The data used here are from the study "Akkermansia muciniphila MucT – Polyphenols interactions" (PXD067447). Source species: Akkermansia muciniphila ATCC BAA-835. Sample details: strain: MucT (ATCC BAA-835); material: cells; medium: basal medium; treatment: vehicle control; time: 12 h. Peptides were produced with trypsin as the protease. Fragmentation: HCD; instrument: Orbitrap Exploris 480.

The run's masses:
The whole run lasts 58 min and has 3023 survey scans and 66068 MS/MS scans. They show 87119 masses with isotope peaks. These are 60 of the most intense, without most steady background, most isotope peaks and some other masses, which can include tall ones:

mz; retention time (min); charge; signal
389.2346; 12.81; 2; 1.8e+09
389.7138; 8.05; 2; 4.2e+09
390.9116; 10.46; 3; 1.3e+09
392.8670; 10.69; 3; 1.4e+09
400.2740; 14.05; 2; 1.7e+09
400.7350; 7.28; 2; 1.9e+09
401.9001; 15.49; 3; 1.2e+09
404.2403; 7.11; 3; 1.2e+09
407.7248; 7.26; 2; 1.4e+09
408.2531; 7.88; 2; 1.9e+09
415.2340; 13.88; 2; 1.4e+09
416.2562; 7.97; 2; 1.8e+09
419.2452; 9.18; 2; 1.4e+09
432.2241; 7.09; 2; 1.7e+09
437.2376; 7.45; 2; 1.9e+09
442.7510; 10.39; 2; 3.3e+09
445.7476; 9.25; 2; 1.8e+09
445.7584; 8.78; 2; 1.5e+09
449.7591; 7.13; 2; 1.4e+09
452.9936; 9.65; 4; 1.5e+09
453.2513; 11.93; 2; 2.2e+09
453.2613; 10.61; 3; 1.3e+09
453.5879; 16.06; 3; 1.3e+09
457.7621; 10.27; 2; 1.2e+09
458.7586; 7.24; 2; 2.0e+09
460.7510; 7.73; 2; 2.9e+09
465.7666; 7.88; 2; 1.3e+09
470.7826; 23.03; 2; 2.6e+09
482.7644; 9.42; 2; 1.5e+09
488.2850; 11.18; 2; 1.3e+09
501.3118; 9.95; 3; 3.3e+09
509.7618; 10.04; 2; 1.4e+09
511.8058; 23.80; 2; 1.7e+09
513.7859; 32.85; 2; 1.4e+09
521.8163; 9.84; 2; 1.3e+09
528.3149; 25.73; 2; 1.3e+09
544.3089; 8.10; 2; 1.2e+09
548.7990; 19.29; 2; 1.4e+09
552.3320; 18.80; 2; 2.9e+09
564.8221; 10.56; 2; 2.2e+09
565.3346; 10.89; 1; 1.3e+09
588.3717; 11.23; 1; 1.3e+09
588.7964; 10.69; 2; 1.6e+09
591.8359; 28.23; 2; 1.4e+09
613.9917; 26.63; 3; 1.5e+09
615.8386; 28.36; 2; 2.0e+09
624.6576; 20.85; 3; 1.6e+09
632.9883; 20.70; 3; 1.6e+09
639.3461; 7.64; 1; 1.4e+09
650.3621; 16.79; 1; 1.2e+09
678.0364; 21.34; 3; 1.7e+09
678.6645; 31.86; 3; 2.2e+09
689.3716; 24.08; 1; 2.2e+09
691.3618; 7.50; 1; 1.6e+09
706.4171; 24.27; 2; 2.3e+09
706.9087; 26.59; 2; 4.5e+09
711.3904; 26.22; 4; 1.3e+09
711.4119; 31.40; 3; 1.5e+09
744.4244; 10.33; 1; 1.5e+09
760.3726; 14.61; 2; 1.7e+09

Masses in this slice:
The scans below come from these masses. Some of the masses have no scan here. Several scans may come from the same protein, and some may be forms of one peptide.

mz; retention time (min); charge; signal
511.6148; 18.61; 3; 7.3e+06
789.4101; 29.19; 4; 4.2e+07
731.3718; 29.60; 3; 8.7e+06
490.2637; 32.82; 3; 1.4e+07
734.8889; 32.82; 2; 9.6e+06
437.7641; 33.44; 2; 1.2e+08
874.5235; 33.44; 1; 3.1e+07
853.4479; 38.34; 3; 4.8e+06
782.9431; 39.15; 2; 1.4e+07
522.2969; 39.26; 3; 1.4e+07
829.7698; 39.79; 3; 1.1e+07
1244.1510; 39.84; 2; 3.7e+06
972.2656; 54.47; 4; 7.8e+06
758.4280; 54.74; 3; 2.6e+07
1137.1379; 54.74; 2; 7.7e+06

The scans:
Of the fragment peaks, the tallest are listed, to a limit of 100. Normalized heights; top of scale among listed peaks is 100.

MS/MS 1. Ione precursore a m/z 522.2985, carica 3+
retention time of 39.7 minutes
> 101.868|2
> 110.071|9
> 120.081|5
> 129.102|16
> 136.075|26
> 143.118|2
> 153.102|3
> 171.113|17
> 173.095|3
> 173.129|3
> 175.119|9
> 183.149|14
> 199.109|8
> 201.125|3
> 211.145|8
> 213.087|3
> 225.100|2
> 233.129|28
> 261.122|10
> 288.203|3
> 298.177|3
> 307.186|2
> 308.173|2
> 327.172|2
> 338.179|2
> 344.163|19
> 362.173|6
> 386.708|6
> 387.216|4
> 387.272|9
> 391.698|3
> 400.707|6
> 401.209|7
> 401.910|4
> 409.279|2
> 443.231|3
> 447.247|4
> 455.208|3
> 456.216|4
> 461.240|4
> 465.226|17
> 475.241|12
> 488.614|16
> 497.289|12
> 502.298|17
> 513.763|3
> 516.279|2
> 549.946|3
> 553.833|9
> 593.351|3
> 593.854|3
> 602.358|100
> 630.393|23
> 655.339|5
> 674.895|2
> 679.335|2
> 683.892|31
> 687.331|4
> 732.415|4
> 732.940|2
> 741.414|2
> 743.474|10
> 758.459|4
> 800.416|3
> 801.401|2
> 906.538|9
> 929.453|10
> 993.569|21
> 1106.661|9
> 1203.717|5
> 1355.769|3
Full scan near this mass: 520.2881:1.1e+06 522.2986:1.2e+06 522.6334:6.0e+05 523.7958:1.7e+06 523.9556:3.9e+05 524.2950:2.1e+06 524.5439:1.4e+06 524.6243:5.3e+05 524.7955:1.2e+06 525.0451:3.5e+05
Peptide: TPYPLSYLKDVIR 99%
What each peak is:
- y10(2+), 602.358
- y11(2+), 683.892
- int(PY-28), 233.129
- imm(Y), 136.075
- y5, 630.393
- y8, 993.569
- b3-18, 344.163
- y4, 502.298
- a2, 171.113
- y12(3+), 488.614
- int(PL-28), 183.149
- y8(2+), 497.289
- int(PY), 261.122
- y6, 743.474
- y9(2+), 553.833
- y9, 1106.661
- y7, 906.538
- y1, 175.119
- y3, 387.272
- b2, 199.109
- int(PL), 211.145
- b3, 362.173
- y10, 1203.717
- y12(2+), 732.415
- y10(3+), 401.910
- int(YPLS), 461.240
- int(PLS), 298.177
- y10-17(2+), 593.854
- y2, 288.203
- y10-18(2+), 593.351
- int(LS), 201.125
- int(LS-28), 173.129
- y11-18(2+), 674.895
- y5-17(2+), 307.186

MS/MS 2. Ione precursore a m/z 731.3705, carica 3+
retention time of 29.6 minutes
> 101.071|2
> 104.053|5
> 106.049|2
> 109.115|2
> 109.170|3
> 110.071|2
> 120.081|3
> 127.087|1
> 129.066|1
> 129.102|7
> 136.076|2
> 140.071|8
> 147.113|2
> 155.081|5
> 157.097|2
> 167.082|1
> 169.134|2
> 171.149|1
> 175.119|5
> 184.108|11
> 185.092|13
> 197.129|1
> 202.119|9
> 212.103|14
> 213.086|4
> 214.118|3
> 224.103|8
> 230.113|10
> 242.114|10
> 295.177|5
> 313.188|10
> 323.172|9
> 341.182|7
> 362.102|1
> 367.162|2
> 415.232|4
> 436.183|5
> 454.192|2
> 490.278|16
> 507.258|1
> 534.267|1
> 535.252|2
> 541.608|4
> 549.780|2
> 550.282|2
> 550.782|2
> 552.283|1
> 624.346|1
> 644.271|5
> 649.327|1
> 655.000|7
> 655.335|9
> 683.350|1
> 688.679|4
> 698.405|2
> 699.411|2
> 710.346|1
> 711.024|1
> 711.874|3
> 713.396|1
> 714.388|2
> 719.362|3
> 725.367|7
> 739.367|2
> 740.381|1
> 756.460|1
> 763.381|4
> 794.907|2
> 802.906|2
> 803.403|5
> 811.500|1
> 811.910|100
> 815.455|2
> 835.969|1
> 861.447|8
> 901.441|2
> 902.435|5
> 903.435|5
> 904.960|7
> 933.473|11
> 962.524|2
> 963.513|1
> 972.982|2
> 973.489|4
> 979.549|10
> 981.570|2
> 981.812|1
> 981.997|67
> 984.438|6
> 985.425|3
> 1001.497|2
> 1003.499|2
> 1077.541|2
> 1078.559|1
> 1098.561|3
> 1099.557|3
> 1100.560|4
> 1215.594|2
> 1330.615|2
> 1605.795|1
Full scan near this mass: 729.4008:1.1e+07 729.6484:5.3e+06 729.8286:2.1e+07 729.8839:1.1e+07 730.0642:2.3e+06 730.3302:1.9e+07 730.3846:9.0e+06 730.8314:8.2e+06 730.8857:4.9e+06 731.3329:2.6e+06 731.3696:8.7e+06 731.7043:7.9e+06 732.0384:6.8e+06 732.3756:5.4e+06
Peptide: QTPGSVPCGTAVDFPRYQLR 90%
What each peak is:
- y14(2+), 811.910
- y18(2+), 981.997
- y7(2+), 490.278
- b2-18, 212.103
- y17(2+), 933.473
- int(PGS), 242.114
- y7, 979.549
- b2, 230.113
- a2, 202.119
- y18(3+) M+1, 655.335
- int(PGS-18), 224.103
- y15(2+), 861.447
- int(PGSV), 341.182
- y16(2+), 904.960
- prec-18(3+), 725.367
- y18(3+), 655.000
- y14-17(2+), 803.403
- y1, 175.119
- int(PG), 155.081
- y18-17(2+), 973.489
- y13(2+), 763.381
- b2-17, 213.086
- y19(3+), 688.679
- imm(F), 120.081
- y12(2+), 711.874
- b4-17, 367.162
- a1, 101.071
- y14-18(2+), 802.906
- int(VP-28), 169.134
- imm(Y), 136.076
- y8-17, 1077.541
- y7-17, 962.524
- b5-17, 454.192
- y6-17, 815.455
- b7-18, 649.327
- b6-18, 552.283
- int(VP), 197.129
- int(PG-28), 127.087
- y14-17, 1605.795

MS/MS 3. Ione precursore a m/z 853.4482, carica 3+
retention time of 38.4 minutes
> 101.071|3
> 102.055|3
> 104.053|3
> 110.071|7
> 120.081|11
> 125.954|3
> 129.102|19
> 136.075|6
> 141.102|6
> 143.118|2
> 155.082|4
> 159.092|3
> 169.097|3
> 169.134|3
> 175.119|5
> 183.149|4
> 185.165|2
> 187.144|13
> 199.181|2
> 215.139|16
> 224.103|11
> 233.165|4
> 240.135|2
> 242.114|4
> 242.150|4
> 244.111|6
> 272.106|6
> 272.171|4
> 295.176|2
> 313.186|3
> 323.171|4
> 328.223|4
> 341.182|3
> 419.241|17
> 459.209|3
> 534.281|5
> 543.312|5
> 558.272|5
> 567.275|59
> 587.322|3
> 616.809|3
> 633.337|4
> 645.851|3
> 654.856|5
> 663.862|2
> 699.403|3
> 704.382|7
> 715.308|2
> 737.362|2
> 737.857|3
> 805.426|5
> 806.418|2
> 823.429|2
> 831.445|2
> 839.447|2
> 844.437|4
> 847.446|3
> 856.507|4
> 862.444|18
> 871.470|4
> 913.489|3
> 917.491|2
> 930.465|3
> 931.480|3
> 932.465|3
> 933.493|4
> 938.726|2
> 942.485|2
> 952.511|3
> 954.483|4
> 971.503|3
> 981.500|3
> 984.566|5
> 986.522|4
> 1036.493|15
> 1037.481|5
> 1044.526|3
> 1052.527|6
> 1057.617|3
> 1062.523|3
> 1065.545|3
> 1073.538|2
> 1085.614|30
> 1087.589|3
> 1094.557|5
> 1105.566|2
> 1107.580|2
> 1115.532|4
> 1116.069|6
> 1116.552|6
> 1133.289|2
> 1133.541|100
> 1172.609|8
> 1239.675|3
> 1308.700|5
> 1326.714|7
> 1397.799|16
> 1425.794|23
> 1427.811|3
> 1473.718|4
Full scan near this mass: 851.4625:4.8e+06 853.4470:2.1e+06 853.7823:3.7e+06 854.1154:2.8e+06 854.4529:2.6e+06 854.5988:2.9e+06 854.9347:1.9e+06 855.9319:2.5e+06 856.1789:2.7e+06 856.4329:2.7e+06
Peptide: TLLQMLRQTPGSVPC[Propionamide]GTAVDFPR 75%
What each peak is:
- y10, 1133.541
- y10(2+), 567.275
- b9, 1085.614
- b13, 1425.794
- y8, 862.444
- y3, 419.241
- b2, 215.139
- a13, 1397.799
- y9, 1036.493
- a2, 187.144
- imm(F), 120.081
- int(PGS-18), 224.103
- y21(2+), 1172.609
- y6, 704.382
- b12, 1326.714
- int(PC[Propionamide]), 272.106
- int(PC[Propionamide]-28), 244.111
- y20(2+), 1116.069
- y7, 805.426
- b12-18, 1308.700
- b8, 984.566
- y1, 175.119
- y10-18(2+), 558.272
- b12-18(2+), 654.856
- b9(2+), 543.312
- int(PGS), 242.114
- int(PG), 155.082
- b7, 856.507
- y5, 633.337
- y14, 1473.718
- int(LQ), 242.150
- y8-18, 844.437
- y10-18, 1115.532
- b18-18(2+), 954.483
- b3, 328.223
- y18(2+), 986.522
- y2, 272.171
- prec-18(3+), 847.446
- imm(M), 104.053
- y14(2+) M+1, 737.857
- imm(Q), 101.071
- y11(2+), 616.809
- b5, 587.322
- b11, 1239.675
- int(PGSV), 341.182
- a9, 1057.617
- b12(2+), 663.862
- y14(2+), 737.362

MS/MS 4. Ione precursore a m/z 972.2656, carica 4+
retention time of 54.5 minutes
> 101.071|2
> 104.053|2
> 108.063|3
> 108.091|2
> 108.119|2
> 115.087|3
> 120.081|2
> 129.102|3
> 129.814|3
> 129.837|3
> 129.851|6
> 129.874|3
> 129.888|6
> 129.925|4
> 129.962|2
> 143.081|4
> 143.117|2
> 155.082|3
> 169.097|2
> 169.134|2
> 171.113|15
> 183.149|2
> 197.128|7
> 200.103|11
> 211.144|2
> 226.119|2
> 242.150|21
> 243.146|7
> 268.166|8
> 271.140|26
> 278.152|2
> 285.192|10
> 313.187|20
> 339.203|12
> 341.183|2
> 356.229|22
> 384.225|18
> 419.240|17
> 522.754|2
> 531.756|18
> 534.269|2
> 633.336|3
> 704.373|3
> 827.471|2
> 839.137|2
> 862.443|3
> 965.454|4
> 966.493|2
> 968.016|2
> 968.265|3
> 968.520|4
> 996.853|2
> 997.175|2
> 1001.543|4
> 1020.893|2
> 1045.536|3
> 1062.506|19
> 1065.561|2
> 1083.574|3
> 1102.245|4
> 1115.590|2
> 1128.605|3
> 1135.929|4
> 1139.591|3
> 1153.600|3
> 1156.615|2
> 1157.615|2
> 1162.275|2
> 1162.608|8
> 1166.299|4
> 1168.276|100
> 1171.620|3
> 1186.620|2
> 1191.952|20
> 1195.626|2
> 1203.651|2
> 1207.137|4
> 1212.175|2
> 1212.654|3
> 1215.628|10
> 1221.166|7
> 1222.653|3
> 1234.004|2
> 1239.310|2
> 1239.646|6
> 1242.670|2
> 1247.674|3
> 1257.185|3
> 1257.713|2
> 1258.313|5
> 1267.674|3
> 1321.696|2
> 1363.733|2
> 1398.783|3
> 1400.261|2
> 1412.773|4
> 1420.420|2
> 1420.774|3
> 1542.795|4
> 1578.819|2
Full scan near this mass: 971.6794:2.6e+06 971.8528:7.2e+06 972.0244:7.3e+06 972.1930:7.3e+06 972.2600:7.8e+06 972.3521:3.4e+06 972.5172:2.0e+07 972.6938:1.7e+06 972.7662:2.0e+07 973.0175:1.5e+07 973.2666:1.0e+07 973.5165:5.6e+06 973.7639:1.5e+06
Peptide: LGAAAPTGLFWGTRTLLQMLRQTPGSVPCGTAVDFPR 90%
What each peak is:
- y32(3+), 1168.276
- int(GAAA), 271.140
- a5, 356.229
- b3, 242.150
- b4, 313.187
- y33(3+), 1191.952
- y10, 1062.506
- y10(2+), 531.756
- b5, 384.225
- y3, 419.240
- b2, 171.113
- int(GAA), 200.103
- a4, 285.192
- y34(3+), 1215.628
- int(VP), 197.128
- y35(3+) M+1, 1239.646
- y36(3+), 1258.313
- b27(2+), 1412.773
- y9, 965.454
- y31(3+), 1135.929
- y30(3+), 1102.245
- int(AA), 143.081
- prec-17(4+) M+2, 968.520
- y8, 862.443
- y28(3+), 1045.536
- int(AA-28), 115.087
- prec-17(4+) M+1, 968.265
- y5, 633.336
- int(PG), 155.082
- y6, 704.373
- y35(3+), 1239.310
- y25-18(2+), 1363.733
- imm(F), 120.081
- prec-17(4+), 968.016
- y4, 534.269
- imm(M), 104.053
- int(VP-28), 169.134
- int(AAPT), 341.183
- a2, 143.117
- b23(2+), 1242.670
- imm(Q), 101.071
- int(AP), 169.097
- y10-18(2+), 522.754
- b34(3+), 1156.615

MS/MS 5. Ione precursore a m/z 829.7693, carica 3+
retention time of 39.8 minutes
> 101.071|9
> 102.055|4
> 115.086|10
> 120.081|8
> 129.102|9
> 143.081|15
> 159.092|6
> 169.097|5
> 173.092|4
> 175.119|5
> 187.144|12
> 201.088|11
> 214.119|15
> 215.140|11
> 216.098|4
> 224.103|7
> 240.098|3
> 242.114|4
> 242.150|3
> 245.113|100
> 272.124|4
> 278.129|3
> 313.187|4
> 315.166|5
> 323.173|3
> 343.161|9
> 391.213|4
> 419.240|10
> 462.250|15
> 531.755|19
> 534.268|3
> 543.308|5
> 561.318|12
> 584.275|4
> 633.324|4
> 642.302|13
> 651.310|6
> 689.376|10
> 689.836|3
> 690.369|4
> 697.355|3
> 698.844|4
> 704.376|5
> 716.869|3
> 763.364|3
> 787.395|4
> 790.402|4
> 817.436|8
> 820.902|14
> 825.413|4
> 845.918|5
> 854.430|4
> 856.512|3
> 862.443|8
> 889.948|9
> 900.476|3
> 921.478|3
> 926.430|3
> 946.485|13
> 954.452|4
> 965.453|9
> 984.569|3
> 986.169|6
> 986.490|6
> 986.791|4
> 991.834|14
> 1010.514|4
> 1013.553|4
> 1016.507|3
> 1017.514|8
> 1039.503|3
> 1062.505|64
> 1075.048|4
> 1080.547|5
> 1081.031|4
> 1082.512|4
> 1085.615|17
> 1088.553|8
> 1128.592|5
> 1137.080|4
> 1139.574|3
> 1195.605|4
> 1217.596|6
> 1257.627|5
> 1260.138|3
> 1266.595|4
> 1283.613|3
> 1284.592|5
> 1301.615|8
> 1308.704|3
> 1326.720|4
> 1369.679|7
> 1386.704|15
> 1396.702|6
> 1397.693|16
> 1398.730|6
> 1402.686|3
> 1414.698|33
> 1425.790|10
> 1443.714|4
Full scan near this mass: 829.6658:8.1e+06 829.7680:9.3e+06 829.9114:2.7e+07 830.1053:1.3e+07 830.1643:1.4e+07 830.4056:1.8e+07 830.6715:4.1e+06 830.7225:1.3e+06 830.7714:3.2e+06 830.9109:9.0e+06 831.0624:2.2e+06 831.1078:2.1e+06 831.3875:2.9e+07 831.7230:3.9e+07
Against scan 4, the neutral mass is about 1398.75 Da lighter. Recurring here: that scan's y3, y4, y6, y8, y9, y10 and y10(2+). Shifted by that mass, divided by the ion's charge: scan 4's b23(2+) to 543.308 (b9(2+) here).
Peptide: TLLQMLRQTPGSVPCGTAVDFPR 99%
What each peak is:
- y10, 1062.505
- y10(2+), 531.755
- b9, 1085.615
- a2, 187.144
- b2, 215.140
- y3, 419.240
- b13, 1425.790
- y9, 965.453
- imm(Q), 101.071
- y8, 862.443
- imm(F), 120.081
- int(PGS-18), 224.103
- y20(2+), 1080.547
- y6, 704.376
- b9(2+), 543.308
- y1, 175.119
- y21(2+), 1137.080
- int(PGS), 242.114
- b12, 1326.720
- y19(2+), 1016.507
- b12-18, 1308.704
- b8, 984.569
- y14, 1402.686
- y4, 534.268
- b7, 856.512
Likely interfering peptide: AAAEPDNKELQEQLAQFSKEAAEQQVALCR, 4+, precursor 829.66. Ions: b2 143.081, b3 214.119, y2 278.129, b4 343.161, y3 391.213, y4 462.250, y5 561.318, y6 689.376, y7 817.436, y9 1017.514, b10 1039.503, y10 1088.553, y11 1217.596

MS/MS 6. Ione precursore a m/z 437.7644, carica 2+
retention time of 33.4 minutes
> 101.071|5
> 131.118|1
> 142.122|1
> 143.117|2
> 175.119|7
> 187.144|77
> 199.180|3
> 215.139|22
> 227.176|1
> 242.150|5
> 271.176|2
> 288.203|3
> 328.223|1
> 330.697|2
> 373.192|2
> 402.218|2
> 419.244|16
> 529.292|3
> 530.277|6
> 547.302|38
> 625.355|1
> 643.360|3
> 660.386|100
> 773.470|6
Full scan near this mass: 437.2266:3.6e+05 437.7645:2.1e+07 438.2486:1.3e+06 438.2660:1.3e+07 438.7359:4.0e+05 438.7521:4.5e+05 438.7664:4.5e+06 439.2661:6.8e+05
Compared with scan 5, the neutral mass is about 1612.77 Da lighter. Shared peaks include scan 5's b2 and y1. Moved by the same mass, divided by the ion's charge: scan 5's y21(2+) to 330.697 (y5(2+) here).
Peptide: TLLQMLR 99%
What each peak is:
- y5, 660.386
- a2, 187.144
- y4, 547.302
- b2, 215.139
- y3, 419.244
- y1, 175.119
- y4-17, 530.277
- y6, 773.470
- int(LQ), 242.150
- imm(Q), 101.071
- y5-17, 643.360
- int(LL-28), 199.180
- y2, 288.203
- y4-18, 529.292
- y5(2+), 330.697
- int(LQM), 373.192
- y3-17, 402.218
- y2-17, 271.176
- int(LL), 227.176
- b3, 328.223

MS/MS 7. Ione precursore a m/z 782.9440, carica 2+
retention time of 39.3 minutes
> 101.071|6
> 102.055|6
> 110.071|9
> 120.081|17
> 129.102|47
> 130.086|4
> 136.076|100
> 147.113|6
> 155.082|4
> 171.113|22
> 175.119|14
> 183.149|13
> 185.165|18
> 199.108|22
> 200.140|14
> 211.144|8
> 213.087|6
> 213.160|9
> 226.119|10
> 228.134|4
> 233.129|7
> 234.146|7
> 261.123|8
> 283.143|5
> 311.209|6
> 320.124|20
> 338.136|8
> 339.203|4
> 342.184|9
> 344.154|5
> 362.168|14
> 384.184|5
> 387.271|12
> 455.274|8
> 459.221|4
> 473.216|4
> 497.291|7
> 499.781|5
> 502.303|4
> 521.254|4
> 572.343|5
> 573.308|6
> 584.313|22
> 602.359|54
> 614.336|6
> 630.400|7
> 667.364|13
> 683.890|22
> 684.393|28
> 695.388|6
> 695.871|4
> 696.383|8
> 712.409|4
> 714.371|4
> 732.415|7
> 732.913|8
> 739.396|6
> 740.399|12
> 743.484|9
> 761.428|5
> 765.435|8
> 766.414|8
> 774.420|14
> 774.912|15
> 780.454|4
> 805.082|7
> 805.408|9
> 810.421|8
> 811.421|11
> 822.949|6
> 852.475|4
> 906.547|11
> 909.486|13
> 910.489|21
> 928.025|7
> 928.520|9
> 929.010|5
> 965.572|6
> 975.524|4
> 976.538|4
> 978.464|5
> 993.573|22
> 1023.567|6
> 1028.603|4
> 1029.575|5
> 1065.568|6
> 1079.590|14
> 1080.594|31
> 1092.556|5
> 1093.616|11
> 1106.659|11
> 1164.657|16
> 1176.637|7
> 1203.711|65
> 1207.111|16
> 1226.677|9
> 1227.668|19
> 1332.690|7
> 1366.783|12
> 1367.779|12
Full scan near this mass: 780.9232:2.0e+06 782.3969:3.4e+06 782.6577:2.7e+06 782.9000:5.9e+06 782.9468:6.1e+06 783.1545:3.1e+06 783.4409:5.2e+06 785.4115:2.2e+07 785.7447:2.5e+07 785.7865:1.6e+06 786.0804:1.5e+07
The same neutral mass as scan 1, at another charge and at about the same time. Shared peaks include that scan's y7, y8, y8(2+), y9, y10, y10(2+), y11(2+) and y12(2+).
Peptide: TPYPLSYLKDVIR 99%
What each peak is:
- imm(Y), 136.076
- y10, 1203.711
- y10(2+), 602.359
- y11(2+) M+1, 684.393
- y8, 993.573
- a2, 171.113
- b2, 199.108
- y11(2+), 683.890
- prec-17(2+), 774.420
- b3, 362.168
- y1, 175.119
- y3, 387.271
- y11 M+1, 1367.779
- y11, 1366.783
- y9, 1106.659
- y7, 906.547
- y6, 743.484
- y12(2+) M+1, 732.913
- y5, 630.400
- y12(2+), 732.415
- y8(2+), 497.291
- y8-17, 976.538
- b4, 459.221
- y4, 502.303

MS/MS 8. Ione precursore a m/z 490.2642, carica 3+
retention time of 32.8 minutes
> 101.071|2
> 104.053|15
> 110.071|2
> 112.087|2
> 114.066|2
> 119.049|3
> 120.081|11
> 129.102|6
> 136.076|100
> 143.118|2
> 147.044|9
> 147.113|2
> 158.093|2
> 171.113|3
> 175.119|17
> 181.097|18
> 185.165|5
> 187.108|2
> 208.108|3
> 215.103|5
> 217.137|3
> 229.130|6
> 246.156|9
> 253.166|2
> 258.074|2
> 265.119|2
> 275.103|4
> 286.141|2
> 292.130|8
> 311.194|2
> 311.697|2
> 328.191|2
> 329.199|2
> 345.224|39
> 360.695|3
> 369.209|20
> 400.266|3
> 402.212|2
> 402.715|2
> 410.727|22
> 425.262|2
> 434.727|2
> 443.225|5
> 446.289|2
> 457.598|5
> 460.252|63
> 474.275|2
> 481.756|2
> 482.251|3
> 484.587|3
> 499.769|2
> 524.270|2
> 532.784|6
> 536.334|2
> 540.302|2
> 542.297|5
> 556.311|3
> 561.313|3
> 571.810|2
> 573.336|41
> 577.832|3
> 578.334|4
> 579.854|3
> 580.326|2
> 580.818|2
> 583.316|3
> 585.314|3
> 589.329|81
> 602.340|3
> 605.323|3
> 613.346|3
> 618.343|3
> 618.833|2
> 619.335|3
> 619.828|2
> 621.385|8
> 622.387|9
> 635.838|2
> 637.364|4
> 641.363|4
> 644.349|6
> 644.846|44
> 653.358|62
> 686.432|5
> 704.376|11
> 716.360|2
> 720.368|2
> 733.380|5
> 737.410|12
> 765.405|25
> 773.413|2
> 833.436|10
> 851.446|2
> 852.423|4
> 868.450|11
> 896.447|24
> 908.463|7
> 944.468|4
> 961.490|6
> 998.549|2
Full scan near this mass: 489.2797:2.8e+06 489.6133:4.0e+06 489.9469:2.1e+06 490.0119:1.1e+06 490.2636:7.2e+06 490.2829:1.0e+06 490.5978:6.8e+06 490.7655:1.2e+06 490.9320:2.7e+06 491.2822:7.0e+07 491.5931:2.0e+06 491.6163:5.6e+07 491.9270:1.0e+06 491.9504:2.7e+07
Peptide: YQLRGFMLDVAR 99%
What each peak is:
- imm(Y), 136.076
- y10(2+), 589.329
- y4, 460.252
- y11(2+), 653.358
- y11-17(2+), 644.846
- y5, 573.336
- y3, 345.224
- b6, 765.405
- b7, 896.447
- y1, 175.119
- imm(M), 104.053
- a6, 737.410
- y6, 704.376
- a7, 868.450
- imm(F), 120.081
- y7-18, 833.436
- y2, 246.156
- b2, 292.130
- y8, 908.463
- y9(2+), 532.784
- y2-17, 229.130
- y11-18(2+), 644.349
- int(DV), 215.103
- y4-17, 443.225
- b2-17, 275.103
- y5-17, 556.311
- int(VA), 171.113
- prec-17(3+), 484.587
- b4, 561.313
- int(DV-28), 187.108
- imm(Q), 101.071
- int(VA-28), 143.118
- y1-17, 158.093
- y10-17(2+), 580.818
- y10-18(2+), 580.326
- imm(R-17), 112.087
- y9-17(2+), 524.270
- y7, 851.446
- int(DVA), 286.141

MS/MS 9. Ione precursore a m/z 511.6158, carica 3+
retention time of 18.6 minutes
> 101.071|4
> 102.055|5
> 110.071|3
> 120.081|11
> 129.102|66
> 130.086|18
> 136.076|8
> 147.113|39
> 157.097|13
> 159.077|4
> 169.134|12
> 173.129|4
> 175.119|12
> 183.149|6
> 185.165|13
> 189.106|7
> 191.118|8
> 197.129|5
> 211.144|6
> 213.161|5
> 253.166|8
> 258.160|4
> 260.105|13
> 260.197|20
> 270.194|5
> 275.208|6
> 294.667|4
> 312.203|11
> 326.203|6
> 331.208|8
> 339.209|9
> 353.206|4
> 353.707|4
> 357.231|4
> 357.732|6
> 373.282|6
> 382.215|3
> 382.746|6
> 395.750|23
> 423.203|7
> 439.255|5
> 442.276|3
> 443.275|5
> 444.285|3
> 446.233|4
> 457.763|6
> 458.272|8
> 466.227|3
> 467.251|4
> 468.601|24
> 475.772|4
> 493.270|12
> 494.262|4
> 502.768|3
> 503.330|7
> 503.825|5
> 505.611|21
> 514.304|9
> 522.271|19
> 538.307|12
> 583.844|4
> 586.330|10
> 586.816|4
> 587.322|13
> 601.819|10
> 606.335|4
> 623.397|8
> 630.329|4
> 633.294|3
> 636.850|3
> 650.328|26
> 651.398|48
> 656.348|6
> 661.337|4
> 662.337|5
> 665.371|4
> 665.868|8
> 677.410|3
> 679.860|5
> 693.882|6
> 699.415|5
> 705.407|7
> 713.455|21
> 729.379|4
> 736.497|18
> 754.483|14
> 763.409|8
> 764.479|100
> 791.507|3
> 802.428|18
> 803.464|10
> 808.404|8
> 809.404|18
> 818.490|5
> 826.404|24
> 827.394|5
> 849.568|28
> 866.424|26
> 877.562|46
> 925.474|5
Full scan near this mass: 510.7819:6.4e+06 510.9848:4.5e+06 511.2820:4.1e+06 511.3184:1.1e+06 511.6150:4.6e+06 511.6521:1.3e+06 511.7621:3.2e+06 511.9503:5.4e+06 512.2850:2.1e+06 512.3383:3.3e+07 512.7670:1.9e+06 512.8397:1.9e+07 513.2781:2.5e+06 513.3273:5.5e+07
Peptide: EGYRLQIARDGVR 90%
What each peak is:
- y12(3+), 468.601
- prec-18(3+), 505.611
- y1, 175.119
- b10(2+), 601.819
- y9(2+), 514.304
- imm(Y), 136.076
- y3, 331.208
- y12-17(2+), 693.882
- y8(2+), 457.763
- y6-17, 656.348
- a1, 102.055
- b12(2+), 679.860
- y10-17(2+), 583.844
- y11-17(2+), 665.371
- imm(Q), 101.071
- b11(2+), 630.329
- a2, 159.077
- y4, 446.233
Likely interfering peptide: IRPNGILIK, 2+, precursor 512.34. Ions: y1 147.113, y2 260.197, b2 270.194, y3 373.282, b5 538.307, b6 651.398, y7 754.483, b7 764.479, b8 877.562

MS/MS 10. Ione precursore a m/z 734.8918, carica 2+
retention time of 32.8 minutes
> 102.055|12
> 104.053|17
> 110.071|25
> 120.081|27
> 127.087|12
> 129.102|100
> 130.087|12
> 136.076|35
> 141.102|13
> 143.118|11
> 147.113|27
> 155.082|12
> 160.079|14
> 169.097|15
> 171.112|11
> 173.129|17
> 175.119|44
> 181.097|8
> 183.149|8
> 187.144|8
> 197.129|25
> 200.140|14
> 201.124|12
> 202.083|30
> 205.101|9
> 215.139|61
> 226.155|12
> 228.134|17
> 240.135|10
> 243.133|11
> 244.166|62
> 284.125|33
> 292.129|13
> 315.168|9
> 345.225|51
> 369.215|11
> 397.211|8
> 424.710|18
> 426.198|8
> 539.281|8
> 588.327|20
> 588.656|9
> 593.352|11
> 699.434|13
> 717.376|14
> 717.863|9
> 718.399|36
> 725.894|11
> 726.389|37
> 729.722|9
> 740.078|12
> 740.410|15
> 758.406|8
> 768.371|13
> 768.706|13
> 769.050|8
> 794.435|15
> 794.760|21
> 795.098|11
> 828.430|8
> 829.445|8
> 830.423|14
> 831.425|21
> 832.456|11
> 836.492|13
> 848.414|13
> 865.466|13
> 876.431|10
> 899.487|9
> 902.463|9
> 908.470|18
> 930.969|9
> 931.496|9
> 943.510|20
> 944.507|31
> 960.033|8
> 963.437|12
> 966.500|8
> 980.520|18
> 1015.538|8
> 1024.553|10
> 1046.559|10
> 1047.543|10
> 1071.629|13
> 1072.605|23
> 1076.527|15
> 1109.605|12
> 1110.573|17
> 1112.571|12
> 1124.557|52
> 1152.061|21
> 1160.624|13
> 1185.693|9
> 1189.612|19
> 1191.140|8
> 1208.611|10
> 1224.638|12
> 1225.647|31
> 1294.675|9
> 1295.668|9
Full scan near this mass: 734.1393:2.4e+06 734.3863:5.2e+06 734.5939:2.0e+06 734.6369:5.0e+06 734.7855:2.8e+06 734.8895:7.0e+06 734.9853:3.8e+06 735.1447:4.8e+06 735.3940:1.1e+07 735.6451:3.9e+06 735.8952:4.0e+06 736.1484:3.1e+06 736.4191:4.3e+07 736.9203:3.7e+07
Same neutral mass as scan 8, at another charge and at about the same time. The peaks in common include scan 8's b2, y1, y3 and y8.
Peptide: YQLRGFMLDVAR 90%
What each peak is:
- b9, 1124.557
- y3, 345.225
- y1, 175.119
- imm(Y), 136.076
- imm(F), 120.081
- y8, 908.470
- imm(M), 104.053
- b2, 292.129
- y10-17, 1160.624
- y9-18, 1046.559
- y9-17, 1047.543
- b11 M+1, 1295.668
- b11, 1294.675

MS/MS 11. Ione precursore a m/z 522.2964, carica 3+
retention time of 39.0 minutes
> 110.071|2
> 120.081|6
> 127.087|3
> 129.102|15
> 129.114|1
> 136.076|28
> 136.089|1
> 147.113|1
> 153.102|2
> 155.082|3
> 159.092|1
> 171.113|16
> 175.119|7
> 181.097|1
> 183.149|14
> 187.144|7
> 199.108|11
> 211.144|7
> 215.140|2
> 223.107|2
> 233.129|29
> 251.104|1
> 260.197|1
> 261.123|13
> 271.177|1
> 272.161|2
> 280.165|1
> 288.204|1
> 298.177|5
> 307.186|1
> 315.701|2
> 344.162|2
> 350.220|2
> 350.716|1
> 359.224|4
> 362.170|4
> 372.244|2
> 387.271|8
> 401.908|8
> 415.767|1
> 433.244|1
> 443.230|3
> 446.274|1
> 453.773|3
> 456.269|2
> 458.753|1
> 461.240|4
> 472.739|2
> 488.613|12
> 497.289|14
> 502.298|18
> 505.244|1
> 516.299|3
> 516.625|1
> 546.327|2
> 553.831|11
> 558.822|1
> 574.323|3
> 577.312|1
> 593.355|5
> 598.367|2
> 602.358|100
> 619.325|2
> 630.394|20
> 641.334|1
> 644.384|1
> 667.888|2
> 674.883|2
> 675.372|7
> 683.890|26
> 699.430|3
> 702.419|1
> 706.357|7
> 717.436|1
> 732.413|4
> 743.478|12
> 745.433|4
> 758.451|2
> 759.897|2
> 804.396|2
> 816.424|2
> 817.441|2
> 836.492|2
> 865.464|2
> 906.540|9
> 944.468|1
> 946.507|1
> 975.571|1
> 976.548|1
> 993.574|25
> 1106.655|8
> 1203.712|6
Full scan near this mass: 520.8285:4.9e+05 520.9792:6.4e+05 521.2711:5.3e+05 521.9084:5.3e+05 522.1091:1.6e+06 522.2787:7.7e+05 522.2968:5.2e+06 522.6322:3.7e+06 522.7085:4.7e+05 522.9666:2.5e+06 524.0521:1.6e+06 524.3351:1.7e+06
Same neutral mass as scan 7, in a different charge state and at about the same time. Recurring here: that scan's y7, y8, y8(2+), y9, y10, y10(2+), y11(2+) and y12(2+).
Peptide: TPYPLSYLKDVIR 99%
What each peak is:
- y10(2+), 602.358
- int(PY-28), 233.129
- imm(Y), 136.076
- y11(2+), 683.890
- y8, 993.574
- y5, 630.394
- y4, 502.298
- a2, 171.113
- y8(2+), 497.289
- int(PL-28), 183.149
- int(PY), 261.123
- y12(3+), 488.613
- y6, 743.478
- y9(2+), 553.831
- b2, 199.108
- y7, 906.540
- y3, 387.271
- y9, 1106.655
- y10(3+), 401.908
- y1, 175.119
- y11-17(2+), 675.372
- int(PL), 211.144
- y10, 1203.712
- y10-18(2+), 593.355
- int(PLS), 298.177
- int(YPLS), 461.240
- b3, 362.170
- y12(2+), 732.413
- y7(2+), 453.773
- int(PLSYL), 574.323
- y11-18(2+), 674.883
- int(SY-28), 223.107
- y5(2+), 315.701
- b7-18, 804.396
- b3-18, 344.162
- y6(2+), 372.244
- int(PLSYLK), 702.419
- int(SY), 251.104
- prec-17(3+), 516.625
- y2, 288.204
- int(PLS-18), 280.165
- y5-17(2+), 307.186
- b6-18, 641.334
- b2-18, 181.097
- y8-18, 975.571
- imm(R), 129.114
- y8-17, 976.548
- y2-17, 271.177

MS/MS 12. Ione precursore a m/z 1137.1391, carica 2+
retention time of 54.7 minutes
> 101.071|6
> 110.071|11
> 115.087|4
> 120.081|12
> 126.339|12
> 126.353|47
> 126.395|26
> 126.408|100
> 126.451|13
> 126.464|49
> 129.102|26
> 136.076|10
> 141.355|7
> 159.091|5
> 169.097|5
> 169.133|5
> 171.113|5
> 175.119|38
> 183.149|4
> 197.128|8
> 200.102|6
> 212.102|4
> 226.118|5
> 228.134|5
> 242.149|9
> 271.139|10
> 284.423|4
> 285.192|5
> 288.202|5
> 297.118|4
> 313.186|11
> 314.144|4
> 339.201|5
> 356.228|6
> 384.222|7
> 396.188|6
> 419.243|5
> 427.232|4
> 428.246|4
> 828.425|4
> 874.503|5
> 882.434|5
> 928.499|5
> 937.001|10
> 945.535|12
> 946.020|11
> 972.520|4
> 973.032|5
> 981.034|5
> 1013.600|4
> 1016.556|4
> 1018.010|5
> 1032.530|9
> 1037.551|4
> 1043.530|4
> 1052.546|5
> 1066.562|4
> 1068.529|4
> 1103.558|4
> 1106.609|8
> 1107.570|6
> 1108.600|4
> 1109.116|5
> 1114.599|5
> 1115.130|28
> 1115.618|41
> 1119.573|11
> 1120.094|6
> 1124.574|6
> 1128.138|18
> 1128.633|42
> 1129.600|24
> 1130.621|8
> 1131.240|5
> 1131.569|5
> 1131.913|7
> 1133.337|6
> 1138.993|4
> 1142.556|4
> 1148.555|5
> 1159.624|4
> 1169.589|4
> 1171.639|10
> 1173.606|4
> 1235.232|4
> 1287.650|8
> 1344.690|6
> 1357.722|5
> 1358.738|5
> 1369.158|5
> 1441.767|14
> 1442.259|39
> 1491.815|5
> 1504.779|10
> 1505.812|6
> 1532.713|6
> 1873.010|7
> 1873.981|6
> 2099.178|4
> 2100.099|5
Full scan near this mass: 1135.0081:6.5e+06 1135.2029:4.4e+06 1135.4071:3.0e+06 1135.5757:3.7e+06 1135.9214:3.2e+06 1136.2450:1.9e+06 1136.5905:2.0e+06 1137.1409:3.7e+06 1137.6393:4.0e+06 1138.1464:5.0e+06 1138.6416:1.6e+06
Against scan 6, this peptide measures about 1398.75 Da heavier. The peaks in common include that scan's y1, y2 and y3.
Peptide: LGAAAPTGLFWGTRTLLQMLR 90%
What each peak is:
- prec-17(2+), 1128.633
- y1, 175.119
- prec-18(2+), 1128.138
- y16(2+), 945.535
- imm(F), 120.081
- b4, 313.186
- y16-17(2+), 937.001
- int(GAAA), 271.139
- b3, 242.149
- b5, 384.222
- y16-17, 1873.010
- imm(Q), 101.071
- a5, 356.228
- int(GAA), 200.102
- b12-18, 1124.574
- y17(2+), 981.034
- imm(W), 159.091
- y7, 874.503
- y3, 419.243
- a4, 285.192
- y11-17, 1357.722
- b2, 171.113
- y2, 288.202
- y8-17, 1013.600
- y17-17(2+), 972.520
- y18(2+), 1016.556

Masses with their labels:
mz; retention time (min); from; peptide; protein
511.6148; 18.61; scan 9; EGYRLQIARDGVR; Amuc_2136
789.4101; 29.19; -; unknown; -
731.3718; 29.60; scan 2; QTPGSVPCGTAVDFPRYQLR; Amuc_2136
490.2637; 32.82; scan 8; YQLRGFMLDVAR; Amuc_2136
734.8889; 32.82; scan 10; YQLRGFMLDVAR; Amuc_2136
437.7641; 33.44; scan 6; TLLQMLR; Amuc_2136
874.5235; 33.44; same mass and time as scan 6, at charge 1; TLLQMLR; Amuc_2136
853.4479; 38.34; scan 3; TLLQMLRQTPGSVPC[Propionamide]GTAVDFPR (uncertain); Amuc_2136, if the peptide is right
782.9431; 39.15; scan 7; TPYPLSYLKDVIR; Amuc_2136
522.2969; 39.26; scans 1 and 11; TPYPLSYLKDVIR; Amuc_2136
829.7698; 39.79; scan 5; TLLQMLRQTPGSVPCGTAVDFPR; Amuc_2136
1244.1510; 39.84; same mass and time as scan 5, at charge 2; TLLQMLRQTPGSVPCGTAVDFPR; Amuc_2136
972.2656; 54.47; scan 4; LGAAAPTGLFWGTRTLLQMLRQTPGSVPCGTAVDFPR; Amuc_2136
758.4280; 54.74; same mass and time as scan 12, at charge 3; LGAAAPTGLFWGTRTLLQMLR; Amuc_2136
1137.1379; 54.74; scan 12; LGAAAPTGLFWGTRTLLQMLR; Amuc_2136

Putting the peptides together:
- Scans 1, 2, 4, 5, 6, 7, 8, 9, 10, 11 and 12: 8 peptides of Beta-hexosaminidase Amuc_2136 (Amuc_2136, B2UPR7). These scans cover residues 182-256 of its 756 residues. Scan 3 may belong here too.